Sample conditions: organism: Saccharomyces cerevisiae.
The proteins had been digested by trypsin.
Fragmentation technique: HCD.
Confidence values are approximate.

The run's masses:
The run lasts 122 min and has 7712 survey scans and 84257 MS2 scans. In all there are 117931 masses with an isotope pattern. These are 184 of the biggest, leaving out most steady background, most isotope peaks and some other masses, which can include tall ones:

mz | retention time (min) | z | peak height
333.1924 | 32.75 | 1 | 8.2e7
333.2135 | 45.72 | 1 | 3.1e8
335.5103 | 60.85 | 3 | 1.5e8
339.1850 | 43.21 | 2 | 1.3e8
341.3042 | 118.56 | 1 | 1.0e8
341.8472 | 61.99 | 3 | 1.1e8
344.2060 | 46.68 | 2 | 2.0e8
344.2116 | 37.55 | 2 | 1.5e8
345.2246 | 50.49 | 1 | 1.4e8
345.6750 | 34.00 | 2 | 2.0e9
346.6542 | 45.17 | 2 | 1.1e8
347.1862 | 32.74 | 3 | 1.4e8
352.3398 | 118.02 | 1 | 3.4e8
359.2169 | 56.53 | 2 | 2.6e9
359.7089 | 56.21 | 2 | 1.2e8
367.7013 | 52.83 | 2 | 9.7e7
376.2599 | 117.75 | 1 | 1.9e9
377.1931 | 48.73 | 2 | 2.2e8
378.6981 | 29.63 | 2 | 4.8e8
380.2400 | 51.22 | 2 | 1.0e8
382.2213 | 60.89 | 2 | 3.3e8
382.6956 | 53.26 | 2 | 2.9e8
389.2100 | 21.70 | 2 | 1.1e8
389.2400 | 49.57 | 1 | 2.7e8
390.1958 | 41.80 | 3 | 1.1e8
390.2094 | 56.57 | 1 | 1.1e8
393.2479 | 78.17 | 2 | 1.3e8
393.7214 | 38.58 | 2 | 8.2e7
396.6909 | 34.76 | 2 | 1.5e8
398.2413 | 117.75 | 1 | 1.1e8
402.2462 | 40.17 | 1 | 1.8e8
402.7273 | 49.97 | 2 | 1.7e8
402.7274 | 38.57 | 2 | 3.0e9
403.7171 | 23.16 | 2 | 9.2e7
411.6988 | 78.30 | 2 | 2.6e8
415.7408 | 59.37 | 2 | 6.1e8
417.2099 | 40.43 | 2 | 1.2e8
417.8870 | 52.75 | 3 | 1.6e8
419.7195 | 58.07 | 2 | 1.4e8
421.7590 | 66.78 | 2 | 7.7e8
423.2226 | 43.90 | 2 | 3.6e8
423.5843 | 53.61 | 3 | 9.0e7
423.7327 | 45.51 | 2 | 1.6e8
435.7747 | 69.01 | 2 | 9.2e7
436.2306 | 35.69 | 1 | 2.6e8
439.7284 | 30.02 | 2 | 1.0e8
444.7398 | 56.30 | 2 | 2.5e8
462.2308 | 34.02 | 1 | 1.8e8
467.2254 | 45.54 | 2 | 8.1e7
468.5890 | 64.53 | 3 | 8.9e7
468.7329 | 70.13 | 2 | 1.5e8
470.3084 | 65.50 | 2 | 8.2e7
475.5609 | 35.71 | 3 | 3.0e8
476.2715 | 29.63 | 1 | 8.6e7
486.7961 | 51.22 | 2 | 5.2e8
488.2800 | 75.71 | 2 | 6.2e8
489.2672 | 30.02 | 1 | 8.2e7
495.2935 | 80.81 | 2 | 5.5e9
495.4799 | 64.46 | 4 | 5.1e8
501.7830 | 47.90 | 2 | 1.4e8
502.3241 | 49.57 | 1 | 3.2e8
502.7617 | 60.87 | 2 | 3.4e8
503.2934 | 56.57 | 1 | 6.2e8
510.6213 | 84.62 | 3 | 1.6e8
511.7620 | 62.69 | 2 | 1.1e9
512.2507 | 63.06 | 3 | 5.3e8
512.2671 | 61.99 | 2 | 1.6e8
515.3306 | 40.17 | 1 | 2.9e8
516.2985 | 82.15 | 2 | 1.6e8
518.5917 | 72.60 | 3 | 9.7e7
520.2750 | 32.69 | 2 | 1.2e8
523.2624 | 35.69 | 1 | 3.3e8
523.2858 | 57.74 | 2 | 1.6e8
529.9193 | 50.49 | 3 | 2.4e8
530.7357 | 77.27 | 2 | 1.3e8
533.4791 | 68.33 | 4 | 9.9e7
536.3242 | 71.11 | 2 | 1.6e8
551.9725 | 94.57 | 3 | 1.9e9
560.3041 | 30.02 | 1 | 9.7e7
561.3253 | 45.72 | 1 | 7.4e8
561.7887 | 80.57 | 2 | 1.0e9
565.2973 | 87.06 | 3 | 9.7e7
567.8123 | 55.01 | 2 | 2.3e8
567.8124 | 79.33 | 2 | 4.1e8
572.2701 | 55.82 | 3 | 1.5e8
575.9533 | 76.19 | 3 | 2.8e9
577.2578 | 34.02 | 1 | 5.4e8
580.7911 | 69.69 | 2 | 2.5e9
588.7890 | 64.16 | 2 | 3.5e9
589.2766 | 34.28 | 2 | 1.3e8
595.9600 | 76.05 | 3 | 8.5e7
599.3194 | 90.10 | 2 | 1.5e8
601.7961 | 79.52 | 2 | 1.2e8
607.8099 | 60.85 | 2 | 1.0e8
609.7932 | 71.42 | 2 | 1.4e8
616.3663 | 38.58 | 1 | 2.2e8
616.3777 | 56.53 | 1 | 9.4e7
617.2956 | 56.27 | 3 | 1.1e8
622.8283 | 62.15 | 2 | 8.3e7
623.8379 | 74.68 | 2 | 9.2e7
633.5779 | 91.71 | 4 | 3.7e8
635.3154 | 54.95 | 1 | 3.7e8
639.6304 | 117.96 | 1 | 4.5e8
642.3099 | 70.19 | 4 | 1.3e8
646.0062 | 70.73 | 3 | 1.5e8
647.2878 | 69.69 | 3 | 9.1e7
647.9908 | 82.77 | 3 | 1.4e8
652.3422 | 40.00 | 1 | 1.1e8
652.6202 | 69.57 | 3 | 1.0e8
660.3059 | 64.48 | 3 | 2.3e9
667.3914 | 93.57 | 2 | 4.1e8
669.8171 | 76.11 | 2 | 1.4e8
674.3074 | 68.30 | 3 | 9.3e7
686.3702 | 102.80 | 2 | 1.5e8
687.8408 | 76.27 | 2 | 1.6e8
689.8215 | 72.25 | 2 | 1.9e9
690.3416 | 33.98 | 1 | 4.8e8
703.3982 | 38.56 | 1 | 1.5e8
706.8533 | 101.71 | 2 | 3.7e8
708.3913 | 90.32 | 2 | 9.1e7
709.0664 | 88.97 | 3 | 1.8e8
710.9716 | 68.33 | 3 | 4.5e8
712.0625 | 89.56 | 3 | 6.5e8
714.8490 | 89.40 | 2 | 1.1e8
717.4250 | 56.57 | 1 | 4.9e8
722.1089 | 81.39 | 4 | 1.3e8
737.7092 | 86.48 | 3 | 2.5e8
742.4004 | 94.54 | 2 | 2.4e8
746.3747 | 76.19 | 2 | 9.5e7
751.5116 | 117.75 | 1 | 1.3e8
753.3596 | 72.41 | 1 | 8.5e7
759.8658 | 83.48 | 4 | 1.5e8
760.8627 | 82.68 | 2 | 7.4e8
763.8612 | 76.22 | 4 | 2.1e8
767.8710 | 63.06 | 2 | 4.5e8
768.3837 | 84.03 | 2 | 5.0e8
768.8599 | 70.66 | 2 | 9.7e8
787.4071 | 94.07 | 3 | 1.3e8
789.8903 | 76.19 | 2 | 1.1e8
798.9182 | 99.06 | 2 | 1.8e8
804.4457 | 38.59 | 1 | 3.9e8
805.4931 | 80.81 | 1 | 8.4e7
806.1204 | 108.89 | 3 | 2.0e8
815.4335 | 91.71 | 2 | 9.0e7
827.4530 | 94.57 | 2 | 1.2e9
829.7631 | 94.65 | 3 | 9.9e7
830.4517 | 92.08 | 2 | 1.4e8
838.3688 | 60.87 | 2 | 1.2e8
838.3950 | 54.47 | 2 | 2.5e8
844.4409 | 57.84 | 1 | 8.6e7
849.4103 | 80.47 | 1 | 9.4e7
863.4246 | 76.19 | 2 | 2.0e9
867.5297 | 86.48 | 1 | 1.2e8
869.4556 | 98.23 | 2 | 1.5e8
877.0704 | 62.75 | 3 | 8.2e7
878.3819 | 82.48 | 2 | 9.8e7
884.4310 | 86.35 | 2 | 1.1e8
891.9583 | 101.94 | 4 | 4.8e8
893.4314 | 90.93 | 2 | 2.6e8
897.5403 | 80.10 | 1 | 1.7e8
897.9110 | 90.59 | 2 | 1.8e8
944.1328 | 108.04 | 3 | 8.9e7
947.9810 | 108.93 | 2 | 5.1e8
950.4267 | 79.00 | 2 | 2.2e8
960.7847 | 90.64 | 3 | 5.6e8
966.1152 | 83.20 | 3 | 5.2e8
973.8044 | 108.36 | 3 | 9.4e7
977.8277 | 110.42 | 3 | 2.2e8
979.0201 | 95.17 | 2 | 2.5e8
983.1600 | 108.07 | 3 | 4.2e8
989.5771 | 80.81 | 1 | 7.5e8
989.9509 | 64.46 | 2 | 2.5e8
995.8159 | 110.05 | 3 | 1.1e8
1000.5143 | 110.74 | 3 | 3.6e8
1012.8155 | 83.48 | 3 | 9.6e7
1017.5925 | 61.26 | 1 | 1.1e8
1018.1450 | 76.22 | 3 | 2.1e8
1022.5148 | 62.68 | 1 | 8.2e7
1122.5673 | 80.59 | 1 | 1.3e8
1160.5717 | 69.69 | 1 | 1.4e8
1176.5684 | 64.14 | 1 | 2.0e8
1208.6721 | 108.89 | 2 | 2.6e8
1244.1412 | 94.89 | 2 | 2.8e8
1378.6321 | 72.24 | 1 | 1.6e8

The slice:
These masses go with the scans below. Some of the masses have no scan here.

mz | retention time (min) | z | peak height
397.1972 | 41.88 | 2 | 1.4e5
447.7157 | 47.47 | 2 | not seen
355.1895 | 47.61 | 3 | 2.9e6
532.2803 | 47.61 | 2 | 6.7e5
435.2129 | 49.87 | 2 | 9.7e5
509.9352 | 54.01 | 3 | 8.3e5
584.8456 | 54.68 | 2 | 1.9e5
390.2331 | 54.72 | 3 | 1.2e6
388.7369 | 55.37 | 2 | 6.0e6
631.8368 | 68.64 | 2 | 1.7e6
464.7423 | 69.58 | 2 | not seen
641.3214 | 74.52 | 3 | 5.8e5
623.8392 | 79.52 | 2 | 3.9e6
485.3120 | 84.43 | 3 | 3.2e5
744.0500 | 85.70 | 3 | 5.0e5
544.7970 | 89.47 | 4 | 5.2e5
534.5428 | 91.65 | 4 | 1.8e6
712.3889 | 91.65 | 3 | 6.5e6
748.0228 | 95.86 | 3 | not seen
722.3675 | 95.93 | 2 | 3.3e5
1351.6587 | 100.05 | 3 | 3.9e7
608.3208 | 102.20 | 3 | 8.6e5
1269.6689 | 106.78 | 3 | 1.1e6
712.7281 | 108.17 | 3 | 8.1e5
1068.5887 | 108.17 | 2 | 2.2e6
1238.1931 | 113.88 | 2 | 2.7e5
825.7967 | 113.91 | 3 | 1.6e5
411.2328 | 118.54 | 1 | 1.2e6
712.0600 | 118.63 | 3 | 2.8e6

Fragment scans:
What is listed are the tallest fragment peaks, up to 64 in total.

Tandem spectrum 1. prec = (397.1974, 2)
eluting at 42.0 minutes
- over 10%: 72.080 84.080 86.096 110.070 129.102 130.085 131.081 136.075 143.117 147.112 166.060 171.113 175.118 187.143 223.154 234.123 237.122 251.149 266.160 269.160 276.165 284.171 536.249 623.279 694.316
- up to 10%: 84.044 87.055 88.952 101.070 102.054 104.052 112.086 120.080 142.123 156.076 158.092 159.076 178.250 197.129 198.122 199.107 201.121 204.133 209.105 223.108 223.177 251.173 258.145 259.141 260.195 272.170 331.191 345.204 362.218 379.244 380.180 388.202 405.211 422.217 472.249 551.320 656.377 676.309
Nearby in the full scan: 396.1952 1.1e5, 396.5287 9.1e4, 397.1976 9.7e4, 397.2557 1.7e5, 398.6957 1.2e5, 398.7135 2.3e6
Putative IDs:
1) VASMETR 99%
Fragment ions: y5 (623.279), y1 (175.118), immonium V (72.080), y6 (694.316), a2 (143.117), b2 (171.113), y2 (276.165), y4 (536.249), immonium M (104.052), y1-NH3 (158.092), y6-H2O (676.309), b3 (258.145), immonium E-H2O (84.044), y2-NH3 (259.141), immonium E (102.054), y3 (405.211), immonium R-NH3 (112.086)

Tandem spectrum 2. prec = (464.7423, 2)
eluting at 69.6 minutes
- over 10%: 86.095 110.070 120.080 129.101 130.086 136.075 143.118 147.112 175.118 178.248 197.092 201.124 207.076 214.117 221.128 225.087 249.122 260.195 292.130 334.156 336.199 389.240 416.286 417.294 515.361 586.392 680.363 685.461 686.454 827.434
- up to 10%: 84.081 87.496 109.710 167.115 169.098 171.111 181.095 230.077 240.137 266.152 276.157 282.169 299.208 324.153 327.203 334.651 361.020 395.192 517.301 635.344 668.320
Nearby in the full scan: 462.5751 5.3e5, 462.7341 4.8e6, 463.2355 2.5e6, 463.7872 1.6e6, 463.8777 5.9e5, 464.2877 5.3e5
Putative IDs:
1) TFYQIEK 99%
Fragment ions: a2 (221.128), y5 (680.363), immonium F (120.080), immonium Y (136.075), int YQ (292.130), immonium L/I (86.095), y1 (147.112), y1-H2O (129.101), y3 (389.240), b2 (249.122), y1-NH3 (130.086), y6 (827.434), y4 (517.301), y2 (276.157), immonium K-NH3 (84.081)

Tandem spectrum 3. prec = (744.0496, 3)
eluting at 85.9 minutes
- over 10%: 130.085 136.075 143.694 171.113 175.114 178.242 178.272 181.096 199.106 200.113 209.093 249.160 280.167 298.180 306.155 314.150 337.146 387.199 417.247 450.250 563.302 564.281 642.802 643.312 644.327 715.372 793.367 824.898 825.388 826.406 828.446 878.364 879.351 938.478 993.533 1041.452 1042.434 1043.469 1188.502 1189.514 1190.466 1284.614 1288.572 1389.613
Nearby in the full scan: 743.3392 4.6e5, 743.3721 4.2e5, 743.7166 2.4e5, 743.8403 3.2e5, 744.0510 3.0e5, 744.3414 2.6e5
Putative IDs: not identified

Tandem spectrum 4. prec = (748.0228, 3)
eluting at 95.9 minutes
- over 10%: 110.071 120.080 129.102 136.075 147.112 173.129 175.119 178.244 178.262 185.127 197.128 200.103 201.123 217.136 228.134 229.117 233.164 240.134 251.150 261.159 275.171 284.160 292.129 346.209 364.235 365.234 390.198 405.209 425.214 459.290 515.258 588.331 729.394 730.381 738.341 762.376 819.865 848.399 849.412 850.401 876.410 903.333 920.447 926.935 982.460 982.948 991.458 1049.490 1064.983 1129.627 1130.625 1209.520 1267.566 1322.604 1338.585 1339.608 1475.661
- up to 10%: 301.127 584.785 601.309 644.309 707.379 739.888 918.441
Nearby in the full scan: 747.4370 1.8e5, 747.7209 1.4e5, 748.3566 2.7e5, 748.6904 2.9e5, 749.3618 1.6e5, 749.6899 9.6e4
Putative IDs:
1) IFETIYHASMEASC[+71.0371]ELAQK 90%
Fragment ions: a2 (233.164), b2 (261.159), y17^2+ (991.458), immonium F (120.080), y18^2+ (1064.983), y7 (849.412), y11 (1267.566), immonium Y (136.075), y12 (1338.585), y17-H2O^2+ (982.460), y13^2+ (738.341), y8 (920.447), y14^2+ (819.865), y9 (1049.490), y16^2+ (926.935), y3 (346.209), y6 (762.376), y1 (147.112), y4 (459.290), y2 (275.171), y13 (1475.661), y5 (588.331), y1-H2O (129.102), y17-NH3^2+ (982.948), immonium H (110.071), int TIYH (515.258), y15^2+ (876.410), b3 (390.198), b11 (1322.604), int AQ (200.103), int LA (185.127), y7^2+ (425.214), int YH (301.127)

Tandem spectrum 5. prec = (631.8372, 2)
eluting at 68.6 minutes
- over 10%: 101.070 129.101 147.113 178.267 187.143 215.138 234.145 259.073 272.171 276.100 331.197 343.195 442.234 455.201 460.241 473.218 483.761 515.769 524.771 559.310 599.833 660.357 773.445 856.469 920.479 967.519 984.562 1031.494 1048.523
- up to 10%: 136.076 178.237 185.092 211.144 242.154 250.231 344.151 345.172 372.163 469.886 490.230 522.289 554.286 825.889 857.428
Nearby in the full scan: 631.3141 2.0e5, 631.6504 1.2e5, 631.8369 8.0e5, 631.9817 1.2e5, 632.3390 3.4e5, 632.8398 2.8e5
Putative IDs:
1) TLQM(ox)LTVEPSK 99%
Fragment ions: a2 (187.143), y3 (331.197), y9-H2O^2+ (515.769), y6 (660.357), y8 (920.479), y7 (773.445), b2 (215.138), y9 (1048.523), y4 (460.241), y4-H2O (442.234), y5 (559.310), y9-NH3 (1031.494), y9^2+ (524.771), b3 (343.195), y2 (234.145), precursor-CH4SO^2+ (599.833), immonium Q (101.070), y1-H2O (129.101), int QM(ox) (276.100), y1 (147.113), b4 (490.230), int PS (185.092)

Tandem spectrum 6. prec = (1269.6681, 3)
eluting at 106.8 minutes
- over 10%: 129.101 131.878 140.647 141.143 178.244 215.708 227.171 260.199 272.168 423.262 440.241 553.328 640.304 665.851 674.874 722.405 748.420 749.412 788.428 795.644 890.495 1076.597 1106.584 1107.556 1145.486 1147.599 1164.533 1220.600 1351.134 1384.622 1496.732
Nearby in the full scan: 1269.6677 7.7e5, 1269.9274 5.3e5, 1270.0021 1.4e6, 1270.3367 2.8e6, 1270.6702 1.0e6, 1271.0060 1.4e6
Putative IDs:
1) KPVDLHTVWANSIILSADVNHLYNPNFPEVYLK 60%
Fragment ions: y6 (748.420), y9 (1106.584), b8 (890.495), b13-H2O^2+ (722.405), b9 (1076.597), b12-H2O^2+ (665.851), y3 (423.262), b21-NH3^2+ (1147.599), b5 (553.328), y2 (260.199), y1-H2O (129.101)

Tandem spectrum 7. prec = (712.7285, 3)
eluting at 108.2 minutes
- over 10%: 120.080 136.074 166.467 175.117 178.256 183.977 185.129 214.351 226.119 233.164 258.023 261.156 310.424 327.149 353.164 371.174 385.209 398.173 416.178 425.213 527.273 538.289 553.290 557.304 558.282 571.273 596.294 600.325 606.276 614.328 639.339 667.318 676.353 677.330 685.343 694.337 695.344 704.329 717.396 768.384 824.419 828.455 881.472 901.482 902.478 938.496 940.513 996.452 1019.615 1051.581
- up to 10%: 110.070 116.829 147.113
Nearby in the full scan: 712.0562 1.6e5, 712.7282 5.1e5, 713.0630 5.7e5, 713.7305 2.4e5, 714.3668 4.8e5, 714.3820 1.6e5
Putative IDs:
1) FLQSVTPQLALGLETLYSR 99%
Fragment ions: y8 (938.496), y9 (1051.581), y5 (639.339), y6 (768.384), int SVTP (385.209), y7 (881.472), b6 (676.353), y1 (175.117), b5-H2O (557.304), y4 (538.289), int PQ (226.119), a2 (233.164), b8 (901.482), y3 (425.213), y10-NH3^2+ (553.290), immonium F (120.080), b5-NH3 (558.282), immonium Y (136.074), b2 (261.156), int LA (185.129)

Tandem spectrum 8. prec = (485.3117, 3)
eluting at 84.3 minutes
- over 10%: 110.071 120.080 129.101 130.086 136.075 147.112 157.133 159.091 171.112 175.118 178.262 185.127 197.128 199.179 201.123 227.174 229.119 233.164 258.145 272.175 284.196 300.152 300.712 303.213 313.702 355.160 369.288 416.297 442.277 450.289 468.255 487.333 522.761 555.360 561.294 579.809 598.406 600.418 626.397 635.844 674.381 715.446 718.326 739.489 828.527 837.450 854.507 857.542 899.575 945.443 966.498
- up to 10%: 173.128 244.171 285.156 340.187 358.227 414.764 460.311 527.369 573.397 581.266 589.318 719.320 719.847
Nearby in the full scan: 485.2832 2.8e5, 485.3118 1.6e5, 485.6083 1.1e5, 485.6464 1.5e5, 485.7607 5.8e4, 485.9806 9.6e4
Putative IDs:
1) RIATIALDIALKR 99%
Fragment ions: b6 (626.397), y4 (487.333), b8 (854.507), y6 (715.446), b5 (555.360), y1 (175.118), y5 (600.418), int IA-CO (157.133), b4 (442.277), y3 (416.297), y7 (828.527), y2 (303.213), int IA (185.127), int LD-CO (201.123), b6^2+ (313.702), y5^2+ (300.712), int ALD (300.152), a6 (598.406), int LD (229.119), y8^2+ (450.289), y7^2+ (414.764), y4^2+ (244.171), y6^2+ (358.227)

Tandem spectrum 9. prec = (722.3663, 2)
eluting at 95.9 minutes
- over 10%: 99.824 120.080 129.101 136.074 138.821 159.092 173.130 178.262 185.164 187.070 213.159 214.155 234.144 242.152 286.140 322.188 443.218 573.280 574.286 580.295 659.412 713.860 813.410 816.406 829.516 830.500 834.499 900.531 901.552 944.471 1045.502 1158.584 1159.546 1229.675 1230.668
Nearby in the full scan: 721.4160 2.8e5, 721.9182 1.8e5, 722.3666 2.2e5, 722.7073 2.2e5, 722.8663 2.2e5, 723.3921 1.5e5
Putative IDs:
1) DAVLTQIEHDFR 99%
Fragment ions: y8 (1045.502), b3 (286.140), y6 (816.406), y2 (322.188), y9 (1158.584), b2 (187.070), y7 (944.471), precursor-NH3^2+ (713.860), immonium F (120.080)

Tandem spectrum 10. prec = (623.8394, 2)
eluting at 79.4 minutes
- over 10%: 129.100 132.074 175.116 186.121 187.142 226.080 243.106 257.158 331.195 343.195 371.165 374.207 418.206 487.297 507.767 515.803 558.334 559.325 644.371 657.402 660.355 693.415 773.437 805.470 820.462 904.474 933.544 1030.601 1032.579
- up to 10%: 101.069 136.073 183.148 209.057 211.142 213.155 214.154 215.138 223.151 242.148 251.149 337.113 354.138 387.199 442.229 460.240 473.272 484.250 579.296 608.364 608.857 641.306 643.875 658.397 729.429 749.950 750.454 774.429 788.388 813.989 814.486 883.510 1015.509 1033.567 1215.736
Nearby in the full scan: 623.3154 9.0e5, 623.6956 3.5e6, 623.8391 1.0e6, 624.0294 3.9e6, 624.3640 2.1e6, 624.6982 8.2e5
Compared with scan 5, this peptide measures about 16.00 Da lighter. Shared peaks include that scan's b2, b3, y3, y4, y6 and y7. Moved by the same mass: that scan's y8 to 904.474.
Putative IDs:
1) TLQMLTVEPSK 99%
Fragment ions: a2 (187.142), y1-H2O (129.100), y3 (331.195), y9-H2O^2+ (507.767), y7 (773.437), y8 (904.474), y6 (660.355), b3 (343.195), b2 (215.138), immonium Q (101.069), y4 (460.240), y9-NH3 (1015.509), y4-H2O (442.229)

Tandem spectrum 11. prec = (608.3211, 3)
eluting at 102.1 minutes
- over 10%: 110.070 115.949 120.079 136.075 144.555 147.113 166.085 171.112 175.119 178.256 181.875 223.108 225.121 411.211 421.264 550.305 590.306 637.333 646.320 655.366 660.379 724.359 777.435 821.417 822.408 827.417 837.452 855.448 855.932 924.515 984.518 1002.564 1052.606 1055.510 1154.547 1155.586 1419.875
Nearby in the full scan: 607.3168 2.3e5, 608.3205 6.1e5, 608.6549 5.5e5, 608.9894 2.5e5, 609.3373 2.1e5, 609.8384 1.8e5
Putative IDs:
1) IGFTLHVSFPSSEVFR 99%
Fragment ions: y7 (821.417), y6 (724.359), y9 (1055.510), immonium F (120.079), y5 (637.333), y15^2+ (855.448), y7^2+ (411.211), b2 (171.112), b9-H2O (984.518), y11^2+ (646.320), b8-H2O (837.452), y4 (550.305), y1 (175.119), y3 (421.264), immonium H (110.070)

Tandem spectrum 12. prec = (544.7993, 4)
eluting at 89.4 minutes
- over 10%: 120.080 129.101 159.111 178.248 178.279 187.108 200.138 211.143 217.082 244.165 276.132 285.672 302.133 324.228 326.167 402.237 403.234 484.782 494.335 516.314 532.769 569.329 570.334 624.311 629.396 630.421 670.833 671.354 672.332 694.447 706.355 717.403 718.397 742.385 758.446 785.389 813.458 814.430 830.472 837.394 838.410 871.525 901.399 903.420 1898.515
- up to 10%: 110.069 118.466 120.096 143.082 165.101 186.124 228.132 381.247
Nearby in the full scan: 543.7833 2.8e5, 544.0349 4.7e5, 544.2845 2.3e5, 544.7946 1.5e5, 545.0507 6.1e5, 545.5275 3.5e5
Putative IDs: no confident match

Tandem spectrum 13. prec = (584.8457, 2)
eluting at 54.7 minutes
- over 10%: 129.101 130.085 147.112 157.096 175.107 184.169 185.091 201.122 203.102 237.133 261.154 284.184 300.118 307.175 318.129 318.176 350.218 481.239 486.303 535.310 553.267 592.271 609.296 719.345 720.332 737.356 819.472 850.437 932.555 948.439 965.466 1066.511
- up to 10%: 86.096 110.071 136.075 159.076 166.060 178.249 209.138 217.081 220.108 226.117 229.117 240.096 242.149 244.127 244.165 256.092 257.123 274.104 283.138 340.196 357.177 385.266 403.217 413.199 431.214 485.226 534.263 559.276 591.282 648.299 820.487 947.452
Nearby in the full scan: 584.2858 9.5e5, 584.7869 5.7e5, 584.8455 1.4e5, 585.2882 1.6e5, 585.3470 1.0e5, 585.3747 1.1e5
Putative IDs:
1) VHIGYIPNKK 98%
Fragment ions: b2 (237.133), y8 (932.555), y1-NH3 (130.085), y7 (819.472), y1-H2O (129.101), y4 (486.303), y9^2+ (535.310), y1 (147.112), b3 (350.218), immonium L/I (86.096), immonium H (110.071), a2 (209.138), immonium Y (136.075)
Probably mixed in: TTDLQQYGNK/2 at m/z 584.29, with b2 (203.102), y2 (261.154), b3 (318.129), y3 (318.176), b4 (431.214), y4 (481.239), y5 (609.296), y6 (737.356), y7 (850.437), y8 (965.466), y9 (1066.511)

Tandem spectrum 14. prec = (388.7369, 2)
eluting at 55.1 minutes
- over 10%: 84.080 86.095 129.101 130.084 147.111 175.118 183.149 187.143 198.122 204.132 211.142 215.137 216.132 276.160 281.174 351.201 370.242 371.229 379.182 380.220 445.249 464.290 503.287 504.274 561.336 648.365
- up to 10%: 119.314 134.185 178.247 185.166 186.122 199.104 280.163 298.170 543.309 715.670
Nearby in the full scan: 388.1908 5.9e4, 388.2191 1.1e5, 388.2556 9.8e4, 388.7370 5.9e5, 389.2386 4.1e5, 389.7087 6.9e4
Putative IDs:
1) KSPLFGK 99%
Fragment ions: y1-H2O (129.101), immonium K-NH3 (84.080), y3 (351.201), y5 (561.336), y6 (648.365), y1 (147.111), immonium L/I (86.095), y2 (204.132), y1-NH3 (130.084), b2-H2O (198.122), precursor-NH3^2+ (380.220), y5^2+ (281.174), y4 (464.290), b2 (216.132), b2-NH3 (199.104), y2-H2O (186.122)

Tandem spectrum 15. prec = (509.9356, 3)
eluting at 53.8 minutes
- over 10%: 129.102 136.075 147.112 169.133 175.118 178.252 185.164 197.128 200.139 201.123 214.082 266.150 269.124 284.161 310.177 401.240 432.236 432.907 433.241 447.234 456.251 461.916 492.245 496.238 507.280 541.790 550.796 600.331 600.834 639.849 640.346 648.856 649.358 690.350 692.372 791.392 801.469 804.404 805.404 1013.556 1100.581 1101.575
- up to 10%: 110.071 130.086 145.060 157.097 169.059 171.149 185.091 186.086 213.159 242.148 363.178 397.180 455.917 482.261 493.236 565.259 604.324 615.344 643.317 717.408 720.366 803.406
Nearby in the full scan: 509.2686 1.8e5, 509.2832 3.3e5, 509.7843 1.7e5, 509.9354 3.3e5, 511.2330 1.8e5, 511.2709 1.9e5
Putative IDs:
1) GSSPVSPDKRPSWK 99%
Fragment ions: y11^2+ isotope (649.358), y9^2+ (550.796), y6^2+ (401.240), y11^2+ (648.856), y11^3+ isotope (433.241), y11^3+ (432.907), y10^2+ isotope (600.834), b3-H2O (214.082), y8^2+ (507.280), int SPV (284.161), y10^2+ (600.331), y1 (147.112), y12^2+ (692.372), y1-H2O (129.102), y8 (1013.556), y12^3+ (461.916), int PVSPD (496.238), y6 (801.469), int SPV-H2O (266.150), y9-H2O^2+ (541.790), y9 isotope (1101.575), y11-NH3^2+ (640.346), y11-H2O^2+ (639.849), y9 (1100.581), b2 (145.060), y1-NH3 (130.086)

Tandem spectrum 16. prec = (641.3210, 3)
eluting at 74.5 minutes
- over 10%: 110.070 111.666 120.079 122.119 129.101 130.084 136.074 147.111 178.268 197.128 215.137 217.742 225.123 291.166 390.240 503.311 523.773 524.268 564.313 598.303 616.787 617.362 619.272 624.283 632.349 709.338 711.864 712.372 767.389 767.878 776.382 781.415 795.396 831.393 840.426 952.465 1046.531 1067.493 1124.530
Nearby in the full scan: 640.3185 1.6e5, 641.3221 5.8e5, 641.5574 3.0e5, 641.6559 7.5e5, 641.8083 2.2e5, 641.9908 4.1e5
Putative IDs:
1) ELEQNLKDGDYNLVGSK 99%
Fragment ions: y3 (291.166), immonium Y (136.074), a2 (215.137), y10 (1067.493), y15^2+ (840.426), y11^2+ (598.303), y4 (390.240), y1-H2O (129.101), b6-H2O (709.338), y13^2+ isotope (712.372), y13^2+ (711.864), y9 (952.465), b10-H2O (1124.530), y14-NH3^2+ (767.389), y6 (617.362), b2-H2O (225.123), y1 (147.111), y5 (503.311), y1-NH3 (130.084)

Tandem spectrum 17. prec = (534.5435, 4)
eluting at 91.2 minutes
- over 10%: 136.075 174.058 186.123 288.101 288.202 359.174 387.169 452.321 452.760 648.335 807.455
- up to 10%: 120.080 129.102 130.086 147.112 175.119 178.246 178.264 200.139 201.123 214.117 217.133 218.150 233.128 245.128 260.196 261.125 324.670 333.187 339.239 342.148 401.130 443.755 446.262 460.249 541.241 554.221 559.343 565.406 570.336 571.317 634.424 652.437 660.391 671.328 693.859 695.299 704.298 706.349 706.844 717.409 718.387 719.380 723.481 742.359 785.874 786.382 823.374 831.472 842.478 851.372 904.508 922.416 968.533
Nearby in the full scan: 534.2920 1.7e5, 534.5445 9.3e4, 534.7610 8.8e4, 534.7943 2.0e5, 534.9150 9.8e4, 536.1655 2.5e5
Putative IDs:
1) KPILISAAEEDHIFPAN(deam)LR 98%
Fragment ions: y2 (288.202), b4 (452.321), y12^2+ (706.844), y6 (718.387), y5 (571.317), immonium F (120.080), b5 (565.406), y13^2+ (742.359), y11^2+ (671.328), b6-H2O (634.424), b6 (652.437), y14^2+ isotope (786.382), y7 (831.472), b7 (723.481), b4-NH3^2+ (218.150), y14^2+ (785.874), y8 (968.533), y1 (175.119), b3 (339.239)

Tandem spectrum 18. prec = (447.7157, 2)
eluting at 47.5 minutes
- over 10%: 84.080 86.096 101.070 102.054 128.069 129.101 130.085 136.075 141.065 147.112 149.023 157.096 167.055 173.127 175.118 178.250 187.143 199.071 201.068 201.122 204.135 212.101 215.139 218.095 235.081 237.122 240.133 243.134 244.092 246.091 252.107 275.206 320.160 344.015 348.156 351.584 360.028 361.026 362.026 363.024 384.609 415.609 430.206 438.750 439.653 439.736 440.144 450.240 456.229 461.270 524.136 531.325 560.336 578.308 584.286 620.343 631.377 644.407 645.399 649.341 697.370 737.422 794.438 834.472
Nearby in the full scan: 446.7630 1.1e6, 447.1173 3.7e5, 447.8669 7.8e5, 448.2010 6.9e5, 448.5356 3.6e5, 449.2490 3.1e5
Putative IDs:
1) AC[+71.0371]AQQFR 90%
Fragment ions: y5 (649.341), y1 (175.118), a2 (218.095), y4 (578.308), b2 (246.091), immonium Q (101.070), y3 (450.240)

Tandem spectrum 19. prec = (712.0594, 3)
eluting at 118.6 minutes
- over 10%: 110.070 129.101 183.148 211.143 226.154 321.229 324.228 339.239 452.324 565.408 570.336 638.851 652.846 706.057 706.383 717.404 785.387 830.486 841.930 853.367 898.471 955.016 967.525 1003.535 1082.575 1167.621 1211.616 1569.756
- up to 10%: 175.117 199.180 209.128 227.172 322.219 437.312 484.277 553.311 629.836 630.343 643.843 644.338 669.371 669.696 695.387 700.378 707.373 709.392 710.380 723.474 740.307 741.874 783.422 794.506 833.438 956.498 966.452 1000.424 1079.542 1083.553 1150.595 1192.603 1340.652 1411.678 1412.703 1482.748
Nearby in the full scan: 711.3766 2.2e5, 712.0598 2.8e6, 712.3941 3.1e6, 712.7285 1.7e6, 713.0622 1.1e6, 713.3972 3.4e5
Against scan 17, the neutral mass is about 0.99 Da lighter. Shared peaks include scan 17's b3, b4, b5, b7 and y1. Shifted by that mass, divided by the ion's charge: scan 17's y5 to 570.336, y6 to 717.404, y7 to 830.486, y13^2+ to 741.874, y14^2+ to 785.387.
Putative IDs:
1) KPILISAAEEDHIFPANLR 99%
Fragment ions: y6 (717.404), y5 (570.336), y7 (830.486), y16^2+ (898.471), y14^2+ (785.387), precursor-NH3^3+ (706.383), y15^2+ (841.930), b11 (1167.621), int PIL (324.228), b12^2+ (652.846), int PI-CO (183.148), int PI (211.143), y18^2+ (1003.535), precursor-H2O^3+ (706.057), b3 (339.239), b4 (452.324), y17^2+ (955.016), b3-H2O (321.229), y14 (1569.756), b2 (226.154), immonium H (110.070), b5 (565.408), y10 (1211.616), y9 (1082.575), b13^2+ (709.392), y8^2+ (484.277), y6-NH3 (700.378), y13^2+ (741.874), y12 (1411.678), b12-NH3^2+ (644.338), y11 (1340.652), b12-H2O^2+ (643.843), y1 (175.117), b11-NH3 (1150.595), b3-NH3 (322.219), y5-NH3 (553.311), b2-NH3 (209.128), y13 (1482.748), b8 (794.506), int PILI (437.312), b7 (723.474)

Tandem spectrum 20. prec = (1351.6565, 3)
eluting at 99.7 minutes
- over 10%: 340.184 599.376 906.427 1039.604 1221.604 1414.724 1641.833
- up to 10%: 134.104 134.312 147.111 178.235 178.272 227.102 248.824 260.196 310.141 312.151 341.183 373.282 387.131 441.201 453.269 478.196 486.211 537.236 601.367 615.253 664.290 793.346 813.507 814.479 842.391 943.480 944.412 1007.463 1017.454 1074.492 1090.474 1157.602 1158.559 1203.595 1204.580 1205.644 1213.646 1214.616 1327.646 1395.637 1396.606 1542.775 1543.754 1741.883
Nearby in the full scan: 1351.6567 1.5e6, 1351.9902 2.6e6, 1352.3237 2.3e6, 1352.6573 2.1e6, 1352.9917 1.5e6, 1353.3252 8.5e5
Putative IDs: not identified

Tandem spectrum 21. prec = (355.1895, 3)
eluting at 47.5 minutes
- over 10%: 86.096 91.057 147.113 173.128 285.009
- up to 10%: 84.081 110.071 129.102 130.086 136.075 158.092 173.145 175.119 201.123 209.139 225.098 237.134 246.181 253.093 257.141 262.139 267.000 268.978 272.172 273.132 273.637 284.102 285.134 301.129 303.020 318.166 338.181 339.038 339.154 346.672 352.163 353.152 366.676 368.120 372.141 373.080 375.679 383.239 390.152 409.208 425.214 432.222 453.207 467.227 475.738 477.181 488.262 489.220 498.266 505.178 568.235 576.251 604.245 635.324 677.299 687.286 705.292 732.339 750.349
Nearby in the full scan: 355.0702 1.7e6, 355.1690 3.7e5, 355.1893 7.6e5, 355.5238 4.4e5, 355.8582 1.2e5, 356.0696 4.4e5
Putative IDs:
1) ISLDHDHVK 99%
Fragment ions: immonium L/I (86.096), a2 (173.128), y1 (147.113), y1-H2O (129.102), y1-NH3 (130.086), immonium K-NH3 (84.081), y6 (750.349), b2 (201.123), y3 (383.239), immonium H (110.071), int DHDH (505.178), y5 (635.324), y2 (246.181), y5^2+ (318.166), int DHD (368.120), y4 (498.266), y6^2+ (375.679), y8^2+ (475.738), y6-H2O (732.339), y7^2+ (432.222), y6-H2O^2+ (366.676), int DHV (352.163), int HDH (390.152), int HDHV (489.220), int SLDH (453.207), y8-NH3^2+ (467.227)

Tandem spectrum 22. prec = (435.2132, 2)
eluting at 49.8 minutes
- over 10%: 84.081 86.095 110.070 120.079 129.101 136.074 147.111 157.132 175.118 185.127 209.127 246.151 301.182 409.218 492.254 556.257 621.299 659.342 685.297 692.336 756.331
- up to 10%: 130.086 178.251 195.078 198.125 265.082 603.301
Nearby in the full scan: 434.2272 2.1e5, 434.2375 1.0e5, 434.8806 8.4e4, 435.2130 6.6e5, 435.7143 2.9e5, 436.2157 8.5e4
Putative IDs:
1) LAEM(ox)YAR 98%
Fragment ions: immonium L/I (86.095), y5-CH4SO (621.299), y6-CH4SO (692.336), a2 (157.132), y5 (685.297), y6 (756.331), y1 (175.118), b2 (185.127), y4 (556.257), y3 (409.218), y4-CH4SO (492.254), immonium Y (136.074)

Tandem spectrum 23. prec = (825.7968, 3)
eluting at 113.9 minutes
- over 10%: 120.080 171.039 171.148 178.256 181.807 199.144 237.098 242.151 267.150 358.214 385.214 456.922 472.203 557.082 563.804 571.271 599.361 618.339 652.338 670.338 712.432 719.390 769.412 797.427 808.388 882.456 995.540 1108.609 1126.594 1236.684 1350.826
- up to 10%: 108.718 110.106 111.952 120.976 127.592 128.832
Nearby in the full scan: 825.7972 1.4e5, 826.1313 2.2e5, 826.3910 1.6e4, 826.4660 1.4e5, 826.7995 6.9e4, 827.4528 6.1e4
Putative IDs:
1) VVVDADAVPLFIQLLYTGSVEVK 90%
Fragment ions: y8 (882.456), y9 (995.540), b8 (769.412), b7 (670.338), y7 (719.390), b2 (199.144), immonium F (120.080), y6 (618.339), y10 (1108.609), y11 (1236.684), a2 (171.148), int IQ (242.151), b7-H2O (652.338), b11 (1126.594), int PLF (358.214)

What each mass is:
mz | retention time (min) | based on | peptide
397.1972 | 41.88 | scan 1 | VASMETR
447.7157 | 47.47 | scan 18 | AC[+71.0371]AQQFR
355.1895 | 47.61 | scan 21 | ISLDHDHVK
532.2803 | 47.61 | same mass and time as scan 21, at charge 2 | ISLDHDHVK
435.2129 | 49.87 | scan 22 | LAEM(ox)YAR
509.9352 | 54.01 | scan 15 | GSSPVSPDKRPSWK
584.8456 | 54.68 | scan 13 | VHIGYIPNKK
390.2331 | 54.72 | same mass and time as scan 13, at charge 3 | VHIGYIPNKK
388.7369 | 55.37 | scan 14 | KSPLFGK
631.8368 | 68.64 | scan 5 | TLQM(ox)LTVEPSK
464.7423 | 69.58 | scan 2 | TFYQIEK
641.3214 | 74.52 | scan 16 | ELEQNLKDGDYNLVGSK
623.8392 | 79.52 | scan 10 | TLQMLTVEPSK
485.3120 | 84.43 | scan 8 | RIATIALDIALKR
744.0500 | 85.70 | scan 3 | no label
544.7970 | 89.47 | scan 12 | no label
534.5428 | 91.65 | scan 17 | KPILISAAEEDHIFPAN(deam)LR
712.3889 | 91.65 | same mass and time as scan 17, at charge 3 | KPILISAAEEDHIFPAN(deam)LR
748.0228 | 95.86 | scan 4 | IFETIYHASMEASC[+71.0371]ELAQK
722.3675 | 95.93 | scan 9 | DAVLTQIEHDFR
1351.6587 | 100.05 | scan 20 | no label
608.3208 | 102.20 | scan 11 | IGFTLHVSFPSSEVFR
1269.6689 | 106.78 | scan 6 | KPVDLHTVWANSIILSADVNHLYNPNFPEVYLK (uncertain)
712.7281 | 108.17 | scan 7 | FLQSVTPQLALGLETLYSR
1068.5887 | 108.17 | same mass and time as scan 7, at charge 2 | FLQSVTPQLALGLETLYSR
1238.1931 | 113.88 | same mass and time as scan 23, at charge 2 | VVVDADAVPLFIQLLYTGSVEVK
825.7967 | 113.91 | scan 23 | VVVDADAVPLFIQLLYTGSVEVK
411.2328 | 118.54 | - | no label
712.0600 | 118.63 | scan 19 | KPILISAAEEDHIFPANLR